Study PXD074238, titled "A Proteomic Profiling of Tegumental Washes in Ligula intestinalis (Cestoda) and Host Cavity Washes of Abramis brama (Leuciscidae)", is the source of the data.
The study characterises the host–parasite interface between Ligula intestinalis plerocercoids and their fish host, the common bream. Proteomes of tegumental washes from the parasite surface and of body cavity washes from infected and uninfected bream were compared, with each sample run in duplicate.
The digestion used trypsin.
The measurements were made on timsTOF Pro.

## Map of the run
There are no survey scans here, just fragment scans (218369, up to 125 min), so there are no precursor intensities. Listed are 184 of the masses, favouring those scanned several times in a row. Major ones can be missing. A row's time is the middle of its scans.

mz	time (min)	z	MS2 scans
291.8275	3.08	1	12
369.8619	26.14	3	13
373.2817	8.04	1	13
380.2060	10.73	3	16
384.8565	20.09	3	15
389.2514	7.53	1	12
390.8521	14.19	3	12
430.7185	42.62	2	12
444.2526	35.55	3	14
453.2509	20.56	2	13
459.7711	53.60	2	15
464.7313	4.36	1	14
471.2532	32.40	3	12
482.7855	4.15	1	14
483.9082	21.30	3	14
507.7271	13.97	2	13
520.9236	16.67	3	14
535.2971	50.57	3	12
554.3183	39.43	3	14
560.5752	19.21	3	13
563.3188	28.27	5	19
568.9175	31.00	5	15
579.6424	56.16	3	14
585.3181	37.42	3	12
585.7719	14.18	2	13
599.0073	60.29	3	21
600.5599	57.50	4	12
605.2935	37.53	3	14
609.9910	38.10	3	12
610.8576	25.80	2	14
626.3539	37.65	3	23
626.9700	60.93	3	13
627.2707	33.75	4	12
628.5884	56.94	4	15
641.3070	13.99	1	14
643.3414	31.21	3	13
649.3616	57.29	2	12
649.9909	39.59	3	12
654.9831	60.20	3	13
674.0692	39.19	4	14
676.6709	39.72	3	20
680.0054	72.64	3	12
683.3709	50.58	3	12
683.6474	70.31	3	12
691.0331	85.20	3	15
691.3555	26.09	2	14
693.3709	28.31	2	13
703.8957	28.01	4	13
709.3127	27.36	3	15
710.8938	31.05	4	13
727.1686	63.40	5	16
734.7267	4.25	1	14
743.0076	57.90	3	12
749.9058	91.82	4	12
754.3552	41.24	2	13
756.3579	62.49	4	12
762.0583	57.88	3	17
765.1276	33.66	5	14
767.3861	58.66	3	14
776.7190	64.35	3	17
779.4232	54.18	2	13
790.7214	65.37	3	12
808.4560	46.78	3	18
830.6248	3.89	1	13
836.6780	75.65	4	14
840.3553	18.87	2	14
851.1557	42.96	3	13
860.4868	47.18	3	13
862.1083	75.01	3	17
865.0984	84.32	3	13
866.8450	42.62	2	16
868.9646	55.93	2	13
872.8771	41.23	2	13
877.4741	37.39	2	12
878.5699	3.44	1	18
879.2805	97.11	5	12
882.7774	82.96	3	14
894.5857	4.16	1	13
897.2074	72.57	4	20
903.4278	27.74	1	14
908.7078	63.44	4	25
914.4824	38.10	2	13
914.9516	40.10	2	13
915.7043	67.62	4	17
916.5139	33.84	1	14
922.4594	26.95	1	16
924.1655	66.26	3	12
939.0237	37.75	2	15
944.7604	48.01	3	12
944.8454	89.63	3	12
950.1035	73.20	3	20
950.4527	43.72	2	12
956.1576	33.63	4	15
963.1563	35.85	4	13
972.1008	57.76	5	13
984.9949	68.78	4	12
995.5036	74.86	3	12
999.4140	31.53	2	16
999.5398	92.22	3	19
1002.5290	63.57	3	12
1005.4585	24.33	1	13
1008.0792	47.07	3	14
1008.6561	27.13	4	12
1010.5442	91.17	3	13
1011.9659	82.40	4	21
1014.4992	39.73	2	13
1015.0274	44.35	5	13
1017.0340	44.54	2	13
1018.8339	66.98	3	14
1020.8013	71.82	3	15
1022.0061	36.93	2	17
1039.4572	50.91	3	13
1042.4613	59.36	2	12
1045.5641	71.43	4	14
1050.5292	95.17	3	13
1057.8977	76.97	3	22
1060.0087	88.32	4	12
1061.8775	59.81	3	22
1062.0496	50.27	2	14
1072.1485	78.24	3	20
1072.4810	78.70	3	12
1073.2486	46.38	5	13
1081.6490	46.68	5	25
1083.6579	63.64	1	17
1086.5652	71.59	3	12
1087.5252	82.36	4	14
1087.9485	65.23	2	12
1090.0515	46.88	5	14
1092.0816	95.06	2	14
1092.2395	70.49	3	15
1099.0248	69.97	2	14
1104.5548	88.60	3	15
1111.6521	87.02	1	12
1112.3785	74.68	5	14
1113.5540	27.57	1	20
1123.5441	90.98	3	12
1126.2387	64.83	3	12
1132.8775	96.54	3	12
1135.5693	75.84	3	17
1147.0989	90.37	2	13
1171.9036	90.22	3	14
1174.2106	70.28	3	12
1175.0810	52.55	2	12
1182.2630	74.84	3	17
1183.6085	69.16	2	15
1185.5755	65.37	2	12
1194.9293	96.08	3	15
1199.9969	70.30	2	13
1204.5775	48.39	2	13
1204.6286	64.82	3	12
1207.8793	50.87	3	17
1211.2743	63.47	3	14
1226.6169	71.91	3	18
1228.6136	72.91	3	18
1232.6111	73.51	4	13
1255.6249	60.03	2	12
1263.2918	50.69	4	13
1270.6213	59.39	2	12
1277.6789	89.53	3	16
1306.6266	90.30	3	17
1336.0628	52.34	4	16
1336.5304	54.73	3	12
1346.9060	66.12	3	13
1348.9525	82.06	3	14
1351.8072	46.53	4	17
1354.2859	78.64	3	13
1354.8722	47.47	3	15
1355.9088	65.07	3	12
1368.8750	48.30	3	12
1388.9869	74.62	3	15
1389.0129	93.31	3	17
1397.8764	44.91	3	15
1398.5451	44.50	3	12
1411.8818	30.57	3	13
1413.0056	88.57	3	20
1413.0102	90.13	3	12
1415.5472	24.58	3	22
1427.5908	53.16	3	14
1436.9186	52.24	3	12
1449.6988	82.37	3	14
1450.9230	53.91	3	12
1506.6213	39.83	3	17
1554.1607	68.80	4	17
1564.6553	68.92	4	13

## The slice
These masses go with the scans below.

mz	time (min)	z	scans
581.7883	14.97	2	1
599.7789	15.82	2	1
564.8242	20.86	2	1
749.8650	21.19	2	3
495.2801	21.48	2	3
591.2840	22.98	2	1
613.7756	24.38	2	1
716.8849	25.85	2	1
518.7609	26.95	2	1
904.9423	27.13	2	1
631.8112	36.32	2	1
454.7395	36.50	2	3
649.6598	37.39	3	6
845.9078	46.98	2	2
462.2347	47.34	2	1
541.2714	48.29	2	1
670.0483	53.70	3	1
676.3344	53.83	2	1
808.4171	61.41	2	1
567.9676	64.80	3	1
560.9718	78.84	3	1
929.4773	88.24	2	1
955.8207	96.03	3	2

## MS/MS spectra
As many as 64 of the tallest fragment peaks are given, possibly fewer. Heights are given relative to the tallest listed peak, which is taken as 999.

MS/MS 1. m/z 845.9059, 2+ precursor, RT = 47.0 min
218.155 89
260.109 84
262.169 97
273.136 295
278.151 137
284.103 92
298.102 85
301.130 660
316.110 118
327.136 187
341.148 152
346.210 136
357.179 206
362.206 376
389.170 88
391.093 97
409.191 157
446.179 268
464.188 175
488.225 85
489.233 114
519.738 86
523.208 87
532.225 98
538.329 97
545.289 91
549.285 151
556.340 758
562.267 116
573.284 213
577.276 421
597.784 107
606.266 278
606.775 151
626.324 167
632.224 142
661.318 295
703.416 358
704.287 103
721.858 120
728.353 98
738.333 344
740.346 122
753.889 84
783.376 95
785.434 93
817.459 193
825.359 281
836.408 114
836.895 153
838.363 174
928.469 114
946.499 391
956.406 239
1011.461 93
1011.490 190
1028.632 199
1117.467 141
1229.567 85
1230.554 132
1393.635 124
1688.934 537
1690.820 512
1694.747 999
Fragment matches:
346.21 → y3
357.18 → b4
556.34 → y5
703.42 → y6
817.46 → y7
836.90 → precursor-H2O++
946.50 → y8
1117.47 → b10-H2O
1690.82 → precursor
Top candidate: AAVDDC[+57.0215]IENFPLQAK - firm, 99%

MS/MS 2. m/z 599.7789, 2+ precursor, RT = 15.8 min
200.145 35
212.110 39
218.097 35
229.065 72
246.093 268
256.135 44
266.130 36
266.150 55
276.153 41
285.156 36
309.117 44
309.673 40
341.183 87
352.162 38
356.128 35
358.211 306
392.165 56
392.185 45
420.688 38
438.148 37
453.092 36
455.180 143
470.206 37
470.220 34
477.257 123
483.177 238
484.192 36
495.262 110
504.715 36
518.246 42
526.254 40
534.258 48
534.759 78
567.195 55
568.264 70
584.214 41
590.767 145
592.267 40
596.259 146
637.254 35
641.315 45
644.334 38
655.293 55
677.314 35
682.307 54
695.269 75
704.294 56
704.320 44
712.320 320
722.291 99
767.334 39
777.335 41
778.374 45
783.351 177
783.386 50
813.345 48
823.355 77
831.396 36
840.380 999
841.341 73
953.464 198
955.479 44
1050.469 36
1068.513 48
Fragment matches:
218.10 → a2
229.07 → b2-NH3
246.09 → b2
285.16 → internal NIG
341.18 → y3-NH3
358.21 → y3
392.19 → y7++
420.69 → y8++
470.21 → b5-NH3
477.26 → y4-H2O
495.26 → y4
526.25 → b6-H2O
534.26 → y10++
590.77 → precursor-H2O++
655.29 → y5
704.29 → b7
712.32 → y6
783.35 → y7
813.35 → a8
823.36 → y8-NH3
840.38 → y8
841.34 → b8
953.46 → y9
1050.47 → y10-NH3
Top candidate: MNIGAGC[+57.0215]HPNK - firm, 99%

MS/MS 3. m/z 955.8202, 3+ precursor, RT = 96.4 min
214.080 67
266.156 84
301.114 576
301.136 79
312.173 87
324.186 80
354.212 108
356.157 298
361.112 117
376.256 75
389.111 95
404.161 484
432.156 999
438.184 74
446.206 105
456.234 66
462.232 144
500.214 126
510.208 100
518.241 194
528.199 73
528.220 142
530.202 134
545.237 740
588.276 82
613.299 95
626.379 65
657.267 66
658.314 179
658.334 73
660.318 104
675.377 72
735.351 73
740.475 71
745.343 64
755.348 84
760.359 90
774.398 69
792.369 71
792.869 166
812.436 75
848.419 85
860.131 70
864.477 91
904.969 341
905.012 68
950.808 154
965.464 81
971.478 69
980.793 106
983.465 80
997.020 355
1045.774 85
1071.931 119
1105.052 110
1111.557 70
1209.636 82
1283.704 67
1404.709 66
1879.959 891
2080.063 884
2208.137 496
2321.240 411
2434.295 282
Fragment matches:
301.11 → b3
404.16 → a4
432.16 → b4
528.22 → b5-NH3
545.24 → b5
658.31 → b6
755.35 → y6
848.42 → y14++
904.97 → y15++
965.46 → y8-H2O
983.47 → y8
997.02 → y17++
1111.56 → y9
1283.70 → b12
1879.96 → y16
2080.06 → y18
2208.14 → y19
2321.24 → y20
2434.30 → y21
Top candidate: ADNMIIQSIALLDQLDKDINTFSMR - firm, 99%

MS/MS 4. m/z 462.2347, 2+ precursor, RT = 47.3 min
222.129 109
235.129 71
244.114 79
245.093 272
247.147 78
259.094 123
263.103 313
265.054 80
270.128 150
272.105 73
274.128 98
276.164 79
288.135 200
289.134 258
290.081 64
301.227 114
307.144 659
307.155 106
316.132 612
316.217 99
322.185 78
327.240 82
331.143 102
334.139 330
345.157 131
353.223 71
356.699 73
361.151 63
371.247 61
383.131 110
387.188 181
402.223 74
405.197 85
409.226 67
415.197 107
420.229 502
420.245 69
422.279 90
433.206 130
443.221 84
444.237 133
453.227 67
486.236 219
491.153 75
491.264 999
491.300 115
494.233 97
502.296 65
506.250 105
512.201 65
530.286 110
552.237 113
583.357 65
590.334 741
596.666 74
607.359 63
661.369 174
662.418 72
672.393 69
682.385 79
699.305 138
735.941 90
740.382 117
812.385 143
Fragment matches:
245.09 → b2-H2O
263.10 → b2
289.13 → y2-H2O
307.14 → y2
316.13 → b3-H2O
334.14 → b3
345.16 → internal ALC[+57.0215]
415.20 → b4-H2O
420.23 → y3
433.21 → b4
453.23 → precursor-H2O++
486.24 → b5-H2O
491.26 → y4
590.33 → y5
661.37 → y6
Top candidate: [+27.9949]-FSAVALC[+57.0215]K - good, 85%

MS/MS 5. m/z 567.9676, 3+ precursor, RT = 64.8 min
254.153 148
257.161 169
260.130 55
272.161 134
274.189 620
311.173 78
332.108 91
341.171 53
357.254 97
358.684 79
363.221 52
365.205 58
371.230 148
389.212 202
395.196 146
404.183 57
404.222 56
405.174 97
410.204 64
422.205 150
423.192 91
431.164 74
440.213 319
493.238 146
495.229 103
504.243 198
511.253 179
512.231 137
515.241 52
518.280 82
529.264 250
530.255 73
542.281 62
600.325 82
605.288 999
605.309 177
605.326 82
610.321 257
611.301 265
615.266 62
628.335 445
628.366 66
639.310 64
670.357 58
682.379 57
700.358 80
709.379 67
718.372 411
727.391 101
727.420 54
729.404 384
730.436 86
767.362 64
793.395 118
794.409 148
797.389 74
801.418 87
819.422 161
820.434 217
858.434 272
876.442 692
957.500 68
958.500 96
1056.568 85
Fragment matches:
254.15 → internal TAV-H2O
257.16 → y2-NH3
272.16 → internal TAV
274.19 → y2
332.11 → internal TDD
371.23 → internal TAVV
389.21 → y3
440.21 → b4-H2O
504.24 → y4
511.25 → b5-H2O
512.23 → b5-NH3
529.26 → b5
605.29 → y5
610.32 → b6-H2O
611.30 → b6-NH3
628.34 → b6
700.36 → y6-H2O
709.38 → b7-H2O
718.37 → y6
727.39 → b7
801.42 → y7-H2O
819.42 → y7
858.43 → y8-H2O
876.44 → y8
957.50 → y9-H2O
958.50 → y9-NH3
1056.57 → y10-H2O
Top candidate: ENLTAVVVGTITDDVR - firm, 99%

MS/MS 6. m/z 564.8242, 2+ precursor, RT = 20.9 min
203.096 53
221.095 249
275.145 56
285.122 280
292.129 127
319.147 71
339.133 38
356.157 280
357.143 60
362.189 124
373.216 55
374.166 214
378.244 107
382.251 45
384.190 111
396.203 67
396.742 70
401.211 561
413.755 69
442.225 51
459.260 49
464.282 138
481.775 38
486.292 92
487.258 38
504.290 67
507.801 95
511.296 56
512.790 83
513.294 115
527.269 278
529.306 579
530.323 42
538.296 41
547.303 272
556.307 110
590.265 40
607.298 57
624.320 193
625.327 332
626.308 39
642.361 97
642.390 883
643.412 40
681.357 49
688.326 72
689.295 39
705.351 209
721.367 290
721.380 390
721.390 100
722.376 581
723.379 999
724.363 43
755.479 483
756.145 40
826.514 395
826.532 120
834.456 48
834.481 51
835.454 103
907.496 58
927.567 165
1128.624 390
Fragment matches:
285.12 → b3-H2O
356.16 → b4-H2O
357.14 → b4-NH3
374.17 → b4
378.24 → y6++
384.19 → y3-NH3
401.21 → y3
413.76 → y7++
464.28 → y8++
487.26 → b5
507.80 → y9++
511.30 → y4-H2O
529.31 → y4
556.31 → precursor-NH3++
642.39 → y5
755.48 → y6
826.51 → y7
927.57 → y8
Top candidate: NSTALLKPER - firm, 99%

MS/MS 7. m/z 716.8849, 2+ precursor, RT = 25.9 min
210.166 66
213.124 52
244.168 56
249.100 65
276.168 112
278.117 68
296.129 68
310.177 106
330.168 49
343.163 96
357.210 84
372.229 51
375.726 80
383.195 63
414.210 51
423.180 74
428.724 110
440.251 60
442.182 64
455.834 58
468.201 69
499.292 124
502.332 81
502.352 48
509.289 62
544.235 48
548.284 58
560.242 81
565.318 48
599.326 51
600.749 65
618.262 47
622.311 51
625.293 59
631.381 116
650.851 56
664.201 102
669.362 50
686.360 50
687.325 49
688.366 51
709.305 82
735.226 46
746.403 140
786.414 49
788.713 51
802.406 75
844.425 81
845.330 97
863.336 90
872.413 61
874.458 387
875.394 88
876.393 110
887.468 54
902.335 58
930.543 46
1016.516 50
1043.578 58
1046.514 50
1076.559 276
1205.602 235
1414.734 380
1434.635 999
Fragment matches:
276.17 → y2
330.17 → internal VET
357.21 → b3
372.23 → y3-NH3
428.72 → y7-H2O++
440.25 → b4-H2O
502.33 → y4
631.38 → y5
669.36 → b6-H2O
746.40 → y6
802.41 → b7
874.46 → y7
1076.56 → y9
1205.60 → y10
Top candidate: KVETTQDELLTR - firm, 99%

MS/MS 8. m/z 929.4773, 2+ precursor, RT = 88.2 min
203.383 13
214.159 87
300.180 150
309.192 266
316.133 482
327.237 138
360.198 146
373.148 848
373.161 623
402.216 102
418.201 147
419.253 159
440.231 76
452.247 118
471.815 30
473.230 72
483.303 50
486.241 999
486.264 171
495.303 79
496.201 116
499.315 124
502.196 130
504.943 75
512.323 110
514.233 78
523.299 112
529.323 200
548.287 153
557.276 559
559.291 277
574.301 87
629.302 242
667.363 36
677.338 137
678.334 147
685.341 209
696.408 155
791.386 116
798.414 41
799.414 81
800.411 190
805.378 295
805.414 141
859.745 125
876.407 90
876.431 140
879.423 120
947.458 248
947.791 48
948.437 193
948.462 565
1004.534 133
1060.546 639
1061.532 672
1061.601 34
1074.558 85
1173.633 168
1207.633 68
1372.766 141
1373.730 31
Fragment matches:
316.13 → b3
373.15 → b4
402.22 → y3-NH3
486.24 → b5
548.29 → y4
557.28 → b6
677.34 → y5
685.34 → b7
798.41 → b8
805.38 → y6
876.43 → y7
947.46 → y8
1060.55 → y9
1173.63 → y10
Top candidate: [+27.9949]-MVGGIAQIIAAQEEMLR - good, 90%

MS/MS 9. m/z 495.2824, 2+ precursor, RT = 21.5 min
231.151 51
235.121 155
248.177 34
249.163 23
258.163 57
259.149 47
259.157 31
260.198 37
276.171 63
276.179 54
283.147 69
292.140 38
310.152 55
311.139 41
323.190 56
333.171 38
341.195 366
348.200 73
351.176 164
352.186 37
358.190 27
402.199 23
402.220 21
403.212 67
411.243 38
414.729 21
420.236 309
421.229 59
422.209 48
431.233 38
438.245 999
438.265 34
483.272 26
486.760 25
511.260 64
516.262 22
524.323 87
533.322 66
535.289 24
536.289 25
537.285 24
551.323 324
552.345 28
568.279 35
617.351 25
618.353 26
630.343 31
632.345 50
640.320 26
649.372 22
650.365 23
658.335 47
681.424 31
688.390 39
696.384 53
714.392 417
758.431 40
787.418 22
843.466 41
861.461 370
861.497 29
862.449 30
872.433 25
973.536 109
Fragment matches: -
Top candidate: no peptide assigned

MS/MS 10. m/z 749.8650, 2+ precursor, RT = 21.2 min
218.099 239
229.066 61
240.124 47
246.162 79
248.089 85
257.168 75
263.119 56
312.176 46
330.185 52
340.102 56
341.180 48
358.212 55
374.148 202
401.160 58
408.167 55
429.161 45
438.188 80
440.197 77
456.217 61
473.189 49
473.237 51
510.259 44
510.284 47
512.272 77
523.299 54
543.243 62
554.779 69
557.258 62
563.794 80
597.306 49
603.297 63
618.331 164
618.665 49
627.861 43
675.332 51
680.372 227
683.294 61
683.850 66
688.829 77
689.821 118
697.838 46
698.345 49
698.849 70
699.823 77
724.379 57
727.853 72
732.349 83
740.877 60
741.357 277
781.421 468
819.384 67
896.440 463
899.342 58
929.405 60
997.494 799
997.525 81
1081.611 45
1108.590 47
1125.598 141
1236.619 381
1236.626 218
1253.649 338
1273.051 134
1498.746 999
Fragment matches: -
Top candidate: not identified

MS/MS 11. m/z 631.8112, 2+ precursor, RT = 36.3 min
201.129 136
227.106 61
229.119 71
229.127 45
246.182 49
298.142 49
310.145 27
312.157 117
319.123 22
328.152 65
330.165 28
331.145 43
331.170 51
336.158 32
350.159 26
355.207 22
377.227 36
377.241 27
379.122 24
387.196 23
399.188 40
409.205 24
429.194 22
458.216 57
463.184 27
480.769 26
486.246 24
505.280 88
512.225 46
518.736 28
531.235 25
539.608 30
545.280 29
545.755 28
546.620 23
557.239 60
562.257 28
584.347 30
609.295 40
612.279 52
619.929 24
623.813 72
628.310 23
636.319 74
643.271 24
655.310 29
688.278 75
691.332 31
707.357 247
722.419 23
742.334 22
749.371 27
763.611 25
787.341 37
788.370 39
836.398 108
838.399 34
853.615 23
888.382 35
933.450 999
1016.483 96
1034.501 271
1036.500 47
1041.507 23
Fragment matches:
229.12 → b2
246.18 → y2
298.14 → internal PEA
310.15 → y5-NH3++
312.16 → b3-H2O
328.15 → internal TPE
330.17 → b3
331.15 → internal AMQ
377.23 → y3
399.19 → internal TPEA
409.21 → b4-H2O
505.28 → y4
557.24 → internal PEAMQ
609.30 → b6-H2O
636.32 → y5
688.28 → internal PEAMQM
707.36 → y6
836.40 → y7
933.45 → y8
1016.48 → y9-H2O
1034.50 → y9
Top candidate: EVTPEAMQMVK - firm, 99%

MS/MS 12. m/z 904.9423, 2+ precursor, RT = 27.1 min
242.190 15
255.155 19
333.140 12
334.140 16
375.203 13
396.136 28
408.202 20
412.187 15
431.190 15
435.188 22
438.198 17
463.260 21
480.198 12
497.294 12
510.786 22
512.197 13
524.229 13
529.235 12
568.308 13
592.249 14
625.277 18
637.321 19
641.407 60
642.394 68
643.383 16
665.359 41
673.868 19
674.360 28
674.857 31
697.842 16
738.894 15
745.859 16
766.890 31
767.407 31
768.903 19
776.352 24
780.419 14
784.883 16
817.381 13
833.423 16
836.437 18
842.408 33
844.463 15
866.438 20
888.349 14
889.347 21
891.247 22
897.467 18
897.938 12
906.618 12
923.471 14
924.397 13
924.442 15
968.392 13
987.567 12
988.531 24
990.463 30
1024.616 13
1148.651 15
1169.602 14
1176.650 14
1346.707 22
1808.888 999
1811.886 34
Fragment matches:
334.14 → b3
510.79 → y9++
641.41 → y6
665.36 → y12-NH3++
673.87 → y12++
766.89 → y14++
1346.71 → y12
Top candidate: FEGEPTQHNQPGVQLK - good, 90%

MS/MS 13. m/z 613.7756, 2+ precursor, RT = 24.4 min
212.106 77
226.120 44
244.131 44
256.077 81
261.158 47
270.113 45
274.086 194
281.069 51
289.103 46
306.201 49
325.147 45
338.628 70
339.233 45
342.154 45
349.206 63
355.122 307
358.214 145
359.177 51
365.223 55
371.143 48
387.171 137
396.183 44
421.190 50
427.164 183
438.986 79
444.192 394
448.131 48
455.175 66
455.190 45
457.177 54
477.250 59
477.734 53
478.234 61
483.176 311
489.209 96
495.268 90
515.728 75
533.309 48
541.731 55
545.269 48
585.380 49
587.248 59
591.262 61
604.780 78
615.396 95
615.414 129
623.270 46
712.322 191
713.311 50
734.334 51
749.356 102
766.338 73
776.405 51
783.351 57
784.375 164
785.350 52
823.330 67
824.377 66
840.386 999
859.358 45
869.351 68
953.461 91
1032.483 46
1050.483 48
Relative to scan 2, this peptide measures about 27.99 Da heavier. Recurring here: scan 2's y3, y4, y6, y7, y8 and y9. Moved by the same mass: scan 2's b2 to 274.09, b8 to 869.35.
Fragment matches:
212.11 → internal PN
244.13 → y2-NH3
256.08 → b2-H2O
261.16 → y2
274.09 → b2
355.12 → internal GC[+57.0215]H
358.21 → y3
359.18 → a3
387.17 → b3
427.16 → b4-NH3
444.19 → b4
478.23 → y4-NH3
495.27 → y4
604.78 → precursor-H2O++
712.32 → y6
766.34 → y7-NH3
783.35 → y7
840.39 → y8
869.35 → b8
953.46 → y9
1050.48 → y10-NH3
Top candidate: [+27.9949]-MNIGAGC[+57.0215]HPNK - good, 90%

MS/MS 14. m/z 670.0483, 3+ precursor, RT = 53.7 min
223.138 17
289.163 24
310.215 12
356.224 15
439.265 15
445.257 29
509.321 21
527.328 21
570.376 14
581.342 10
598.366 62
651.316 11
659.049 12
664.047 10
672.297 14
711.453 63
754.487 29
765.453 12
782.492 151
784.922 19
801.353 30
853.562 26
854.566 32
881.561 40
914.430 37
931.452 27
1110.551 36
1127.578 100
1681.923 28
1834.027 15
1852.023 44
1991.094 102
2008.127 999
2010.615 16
Fragment matches:
223.14 → y3++
289.16 → y2
310.22 → internal PVL
356.22 → b7++
445.26 → y3
509.32 → b5-H2O
527.33 → b5
570.38 → a6
581.34 → b6-NH3
598.37 → b6
664.05 → precursor-H2O+++
711.45 → b7
754.49 → a8
765.45 → b8-NH3
782.49 → b8
784.92 → y14++
1681.92 → y15
1834.03 → b17
1852.02 → y17
2008.13 → precursor
Top candidate: RGLISALAAPVLE[+14.0157]ED[+14.0157]RNR - speculative, 30% / RGLISALAAPVLEE[+14.0157]D[+14.0157]RNR - speculative, 30% / RGLISALAAPVLE[+14.0157]E[+14.0157]DRNR - speculative, 20%
The peaks do not settle the modification site.

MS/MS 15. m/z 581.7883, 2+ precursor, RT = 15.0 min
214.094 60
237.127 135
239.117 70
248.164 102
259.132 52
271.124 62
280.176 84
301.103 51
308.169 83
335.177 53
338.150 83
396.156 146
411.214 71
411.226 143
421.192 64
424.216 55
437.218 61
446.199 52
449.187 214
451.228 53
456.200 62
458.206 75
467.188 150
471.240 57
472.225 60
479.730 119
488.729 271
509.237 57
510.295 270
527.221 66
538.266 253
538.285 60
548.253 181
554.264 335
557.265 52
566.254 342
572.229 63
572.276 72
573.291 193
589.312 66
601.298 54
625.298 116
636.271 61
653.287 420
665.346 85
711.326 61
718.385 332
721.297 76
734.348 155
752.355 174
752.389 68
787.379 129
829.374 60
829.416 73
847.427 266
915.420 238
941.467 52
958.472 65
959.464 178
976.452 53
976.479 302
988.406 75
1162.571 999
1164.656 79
Fragment matches:
248.16 → y2
308.17 → internal HAV
411.23 → y3
424.22 → y7++
458.21 → b8++
467.19 → internal EEHA
479.73 → y8-H2O++
510.30 → y4
538.27 → y9++
653.29 → b6
718.39 → y6
734.35 → b7-H2O
752.36 → b7
829.42 → y7-H2O
847.43 → y7
915.42 → b8
958.47 → y8-H2O
959.46 → y8-NH3
976.48 → y8
1162.57 → precursor
Top candidate: SVEEHAVYTK - firm, 99%

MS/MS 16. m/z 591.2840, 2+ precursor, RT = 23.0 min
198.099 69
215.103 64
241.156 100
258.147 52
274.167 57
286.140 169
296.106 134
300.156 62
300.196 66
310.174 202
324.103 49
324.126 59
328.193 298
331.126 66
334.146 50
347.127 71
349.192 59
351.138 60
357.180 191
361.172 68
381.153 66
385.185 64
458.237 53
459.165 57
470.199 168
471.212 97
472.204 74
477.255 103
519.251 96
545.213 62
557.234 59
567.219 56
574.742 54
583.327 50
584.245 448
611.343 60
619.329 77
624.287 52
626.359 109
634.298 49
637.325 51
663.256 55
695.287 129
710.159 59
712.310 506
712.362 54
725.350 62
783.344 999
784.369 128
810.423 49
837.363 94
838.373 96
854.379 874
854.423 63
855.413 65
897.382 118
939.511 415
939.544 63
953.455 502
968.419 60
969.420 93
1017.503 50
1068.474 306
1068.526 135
Fragment matches:
215.10 → internal DV
286.14 → internal DVA
296.11 → internal C[+57.0215]Y-CO
300.20 → a3
310.17 → y2
324.10 → internal C[+57.0215]Y
328.19 → b3
470.20 → y3
567.22 → y4-NH3
584.25 → y4
695.29 → y5-NH3
712.31 → y5
712.36 → b7
783.34 → y6
837.36 → y7-NH3
838.37 → y7-NH3 isotope
854.38 → y7
953.46 → y8
1068.47 → y9
Top candidate: IDVAAQNC[+57.0215]YK - firm, 99%

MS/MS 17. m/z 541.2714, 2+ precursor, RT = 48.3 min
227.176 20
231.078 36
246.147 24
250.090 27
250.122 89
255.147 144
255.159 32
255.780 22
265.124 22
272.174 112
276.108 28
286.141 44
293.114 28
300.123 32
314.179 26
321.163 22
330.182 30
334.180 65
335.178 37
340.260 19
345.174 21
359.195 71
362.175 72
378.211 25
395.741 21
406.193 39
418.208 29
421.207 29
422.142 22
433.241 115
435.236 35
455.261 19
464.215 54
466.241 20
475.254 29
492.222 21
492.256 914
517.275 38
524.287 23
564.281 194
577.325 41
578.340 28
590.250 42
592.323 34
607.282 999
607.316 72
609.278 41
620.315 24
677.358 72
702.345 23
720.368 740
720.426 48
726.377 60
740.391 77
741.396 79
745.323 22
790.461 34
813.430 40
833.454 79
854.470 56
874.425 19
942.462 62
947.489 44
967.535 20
Fragment matches:
227.18 → internal LI
231.08 → b2-H2O
255.15 → y2-NH3
272.17 → y2
286.14 → internal IDG
334.18 → a3
362.18 → b3
418.21 → y3-NH3
435.24 → y3
475.25 → b4
492.26 → y4
590.25 → y5-NH3
607.28 → y5
702.35 → y6-H2O
720.37 → y6
833.45 → y7
Top candidate: [+27.9949]-GYLIDGYPR - good, 85%

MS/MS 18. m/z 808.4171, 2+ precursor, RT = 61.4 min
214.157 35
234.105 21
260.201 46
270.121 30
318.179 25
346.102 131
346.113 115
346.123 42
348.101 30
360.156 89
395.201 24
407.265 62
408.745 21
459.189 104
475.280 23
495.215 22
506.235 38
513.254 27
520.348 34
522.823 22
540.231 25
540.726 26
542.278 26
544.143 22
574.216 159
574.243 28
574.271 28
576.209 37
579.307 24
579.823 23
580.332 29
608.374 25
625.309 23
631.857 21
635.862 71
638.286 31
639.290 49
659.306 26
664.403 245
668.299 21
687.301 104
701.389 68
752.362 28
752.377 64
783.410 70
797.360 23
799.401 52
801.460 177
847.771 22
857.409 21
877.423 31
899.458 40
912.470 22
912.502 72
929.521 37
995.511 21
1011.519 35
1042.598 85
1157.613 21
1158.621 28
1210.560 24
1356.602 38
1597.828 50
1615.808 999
Fragment matches:
260.20 → y2
346.10 → b3
360.16 → internal MLD
395.20 → internal HGSL
407.27 → y3
459.19 → b4
520.35 → y4
540.23 → b10-NH3++
574.22 → b5
635.86 → y11++
659.31 → a6
664.40 → y6
687.30 → b6
701.39 → y12++
797.36 → b7-H2O
799.40 → precursor-H2O++
801.46 → y7
912.50 → y8-NH3
929.52 → y8
1042.60 → y9
1157.61 → y10
1158.62 → y10 isotope
1356.60 → b12
1615.81 → precursor
Top candidate: [+27.9949]-GEMLDLQHGSLFLK - good, 90%

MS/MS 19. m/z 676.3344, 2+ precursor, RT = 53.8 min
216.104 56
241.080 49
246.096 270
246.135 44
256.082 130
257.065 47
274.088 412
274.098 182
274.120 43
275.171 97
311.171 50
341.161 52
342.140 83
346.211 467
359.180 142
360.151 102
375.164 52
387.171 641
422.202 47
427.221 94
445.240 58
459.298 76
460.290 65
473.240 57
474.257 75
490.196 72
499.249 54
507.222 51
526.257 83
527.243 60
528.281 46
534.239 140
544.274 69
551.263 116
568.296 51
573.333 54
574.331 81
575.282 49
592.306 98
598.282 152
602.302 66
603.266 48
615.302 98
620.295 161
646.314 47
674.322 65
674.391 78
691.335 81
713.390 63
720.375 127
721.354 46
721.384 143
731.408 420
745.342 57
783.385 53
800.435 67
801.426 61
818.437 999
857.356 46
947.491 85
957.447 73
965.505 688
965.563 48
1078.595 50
Fragment matches:
274.09 → b2
275.17 → y3
346.21 → y4
359.18 → a3
360.15 → internal SGTN
387.17 → b3
459.30 → y5
474.26 → y10-H2O++
534.24 → b4
573.33 → y6
603.27 → b5-H2O
674.39 → y7
713.39 → y8-H2O
731.41 → y8
800.44 → y9-H2O
801.43 → y9-NH3
818.44 → y9
947.49 → y10-H2O
965.51 → y10
1078.60 → y11
Top candidate: [+27.9949]-NMLFSGTNIAAGK - good, 90%

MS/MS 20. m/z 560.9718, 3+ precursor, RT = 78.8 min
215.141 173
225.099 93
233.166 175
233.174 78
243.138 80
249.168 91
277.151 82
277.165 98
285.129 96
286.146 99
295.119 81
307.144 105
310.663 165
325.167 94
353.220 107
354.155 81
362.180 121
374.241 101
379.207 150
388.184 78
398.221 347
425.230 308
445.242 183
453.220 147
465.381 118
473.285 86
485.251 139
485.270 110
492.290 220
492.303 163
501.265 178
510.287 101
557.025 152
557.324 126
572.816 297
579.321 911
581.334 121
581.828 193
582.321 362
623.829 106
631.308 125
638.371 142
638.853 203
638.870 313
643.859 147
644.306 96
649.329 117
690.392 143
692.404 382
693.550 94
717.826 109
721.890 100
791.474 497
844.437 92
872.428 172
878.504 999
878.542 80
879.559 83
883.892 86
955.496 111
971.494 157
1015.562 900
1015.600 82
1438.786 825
Fragment matches:
215.14 → a2
225.10 → internal HS
277.15 → internal LY
362.18 → y3-NH3
379.21 → y3
388.18 → b3-H2O
485.25 → internal IFHS
492.29 → y4
501.27 → b4-H2O
572.82 → y10-H2O++
579.32 → y5
692.40 → y6
791.47 → y7
872.43 → b7-H2O
878.50 → y8
971.49 → b8-H2O
1015.56 → y9
1438.79 → y12
Top candidate: ELYIFHSVLSLFGR - firm, 99%

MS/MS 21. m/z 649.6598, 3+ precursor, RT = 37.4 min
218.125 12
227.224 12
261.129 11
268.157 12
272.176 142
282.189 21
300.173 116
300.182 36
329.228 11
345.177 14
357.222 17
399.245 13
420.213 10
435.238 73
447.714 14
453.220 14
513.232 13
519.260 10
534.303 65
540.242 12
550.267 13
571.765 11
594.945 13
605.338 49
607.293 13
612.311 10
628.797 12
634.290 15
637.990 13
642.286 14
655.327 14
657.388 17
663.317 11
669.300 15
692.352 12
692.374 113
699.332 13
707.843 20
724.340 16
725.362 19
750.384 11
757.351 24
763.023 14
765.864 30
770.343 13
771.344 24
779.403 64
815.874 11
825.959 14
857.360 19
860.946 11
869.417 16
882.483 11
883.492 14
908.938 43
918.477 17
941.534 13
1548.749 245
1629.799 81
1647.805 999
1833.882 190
Fragment matches: -
Top candidate: no reliable match

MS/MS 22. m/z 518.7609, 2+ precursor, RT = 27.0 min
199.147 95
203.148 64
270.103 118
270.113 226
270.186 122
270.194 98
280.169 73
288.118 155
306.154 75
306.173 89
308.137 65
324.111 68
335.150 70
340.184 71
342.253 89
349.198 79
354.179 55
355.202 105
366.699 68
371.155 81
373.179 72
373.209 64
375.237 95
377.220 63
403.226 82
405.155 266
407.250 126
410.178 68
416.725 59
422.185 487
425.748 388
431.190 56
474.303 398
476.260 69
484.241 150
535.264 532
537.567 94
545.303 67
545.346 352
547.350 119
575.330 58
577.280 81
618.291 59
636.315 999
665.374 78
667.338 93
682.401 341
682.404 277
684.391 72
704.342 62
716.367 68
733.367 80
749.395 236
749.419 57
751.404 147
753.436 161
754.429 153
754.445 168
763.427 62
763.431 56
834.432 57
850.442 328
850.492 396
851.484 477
Fragment matches:
288.12 → b3
335.15 → y2
405.16 → y3-NH3
416.73 → y7-H2O++
422.19 → y3
484.24 → b5-H2O
535.26 → y4
636.32 → y5
749.40 → y6
850.44 → y7
Top candidate: GETLTLSC[+57.0215]R - firm, 99%

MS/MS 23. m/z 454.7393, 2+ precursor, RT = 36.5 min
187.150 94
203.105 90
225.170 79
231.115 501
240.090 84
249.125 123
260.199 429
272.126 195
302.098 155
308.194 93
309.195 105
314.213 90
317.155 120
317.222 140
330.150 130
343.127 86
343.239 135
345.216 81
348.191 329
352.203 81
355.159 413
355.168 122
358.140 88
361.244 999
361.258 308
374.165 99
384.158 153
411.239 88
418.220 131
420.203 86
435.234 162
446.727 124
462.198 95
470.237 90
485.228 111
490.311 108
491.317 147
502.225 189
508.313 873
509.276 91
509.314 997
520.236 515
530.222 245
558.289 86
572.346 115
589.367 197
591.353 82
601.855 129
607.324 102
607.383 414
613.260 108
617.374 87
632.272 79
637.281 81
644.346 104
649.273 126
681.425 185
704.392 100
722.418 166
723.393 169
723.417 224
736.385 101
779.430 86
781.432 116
Fragment matches:
260.20 → y2
272.13 → internal GDV
302.10 → b3
343.24 → y3-H2O
348.19 → internal VFT
361.24 → y3
508.31 → y4
530.22 → b5-H2O
589.37 → y5-H2O
607.38 → y5
704.39 → y6-H2O
722.42 → y6
779.43 → y7
Top candidate: EGDVFTLK - good, 95%

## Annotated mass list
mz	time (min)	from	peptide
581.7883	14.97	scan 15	SVEEHAVYTK
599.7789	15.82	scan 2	MNIGAGC[+57.0215]HPNK
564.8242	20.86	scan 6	NSTALLKPER
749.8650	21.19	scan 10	unassigned
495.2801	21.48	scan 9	unassigned
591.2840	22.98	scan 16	IDVAAQNC[+57.0215]YK
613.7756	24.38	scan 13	[+27.9949]-MNIGAGC[+57.0215]HPNK
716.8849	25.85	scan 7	KVETTQDELLTR
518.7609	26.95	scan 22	GETLTLSC[+57.0215]R
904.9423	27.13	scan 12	FEGEPTQHNQPGVQLK
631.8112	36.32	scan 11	EVTPEAMQMVK
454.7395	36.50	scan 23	EGDVFTLK
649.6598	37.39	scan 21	unassigned
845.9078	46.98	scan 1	AAVDDC[+57.0215]IENFPLQAK
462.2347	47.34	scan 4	[+27.9949]-FSAVALC[+57.0215]K
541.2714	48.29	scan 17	[+27.9949]-GYLIDGYPR
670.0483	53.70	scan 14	RGLISALAAPVLE[+14.0157]ED[+14.0157]RNR (only a guess)
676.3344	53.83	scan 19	[+27.9949]-NMLFSGTNIAAGK
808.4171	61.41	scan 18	[+27.9949]-GEMLDLQHGSLFLK
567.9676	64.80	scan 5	ENLTAVVVGTITDDVR
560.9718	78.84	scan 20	ELYIFHSVLSLFGR
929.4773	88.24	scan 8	[+27.9949]-MVGGIAQIIAAQEEMLR
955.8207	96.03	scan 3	ADNMIIQSIALLDQLDKDINTFSMR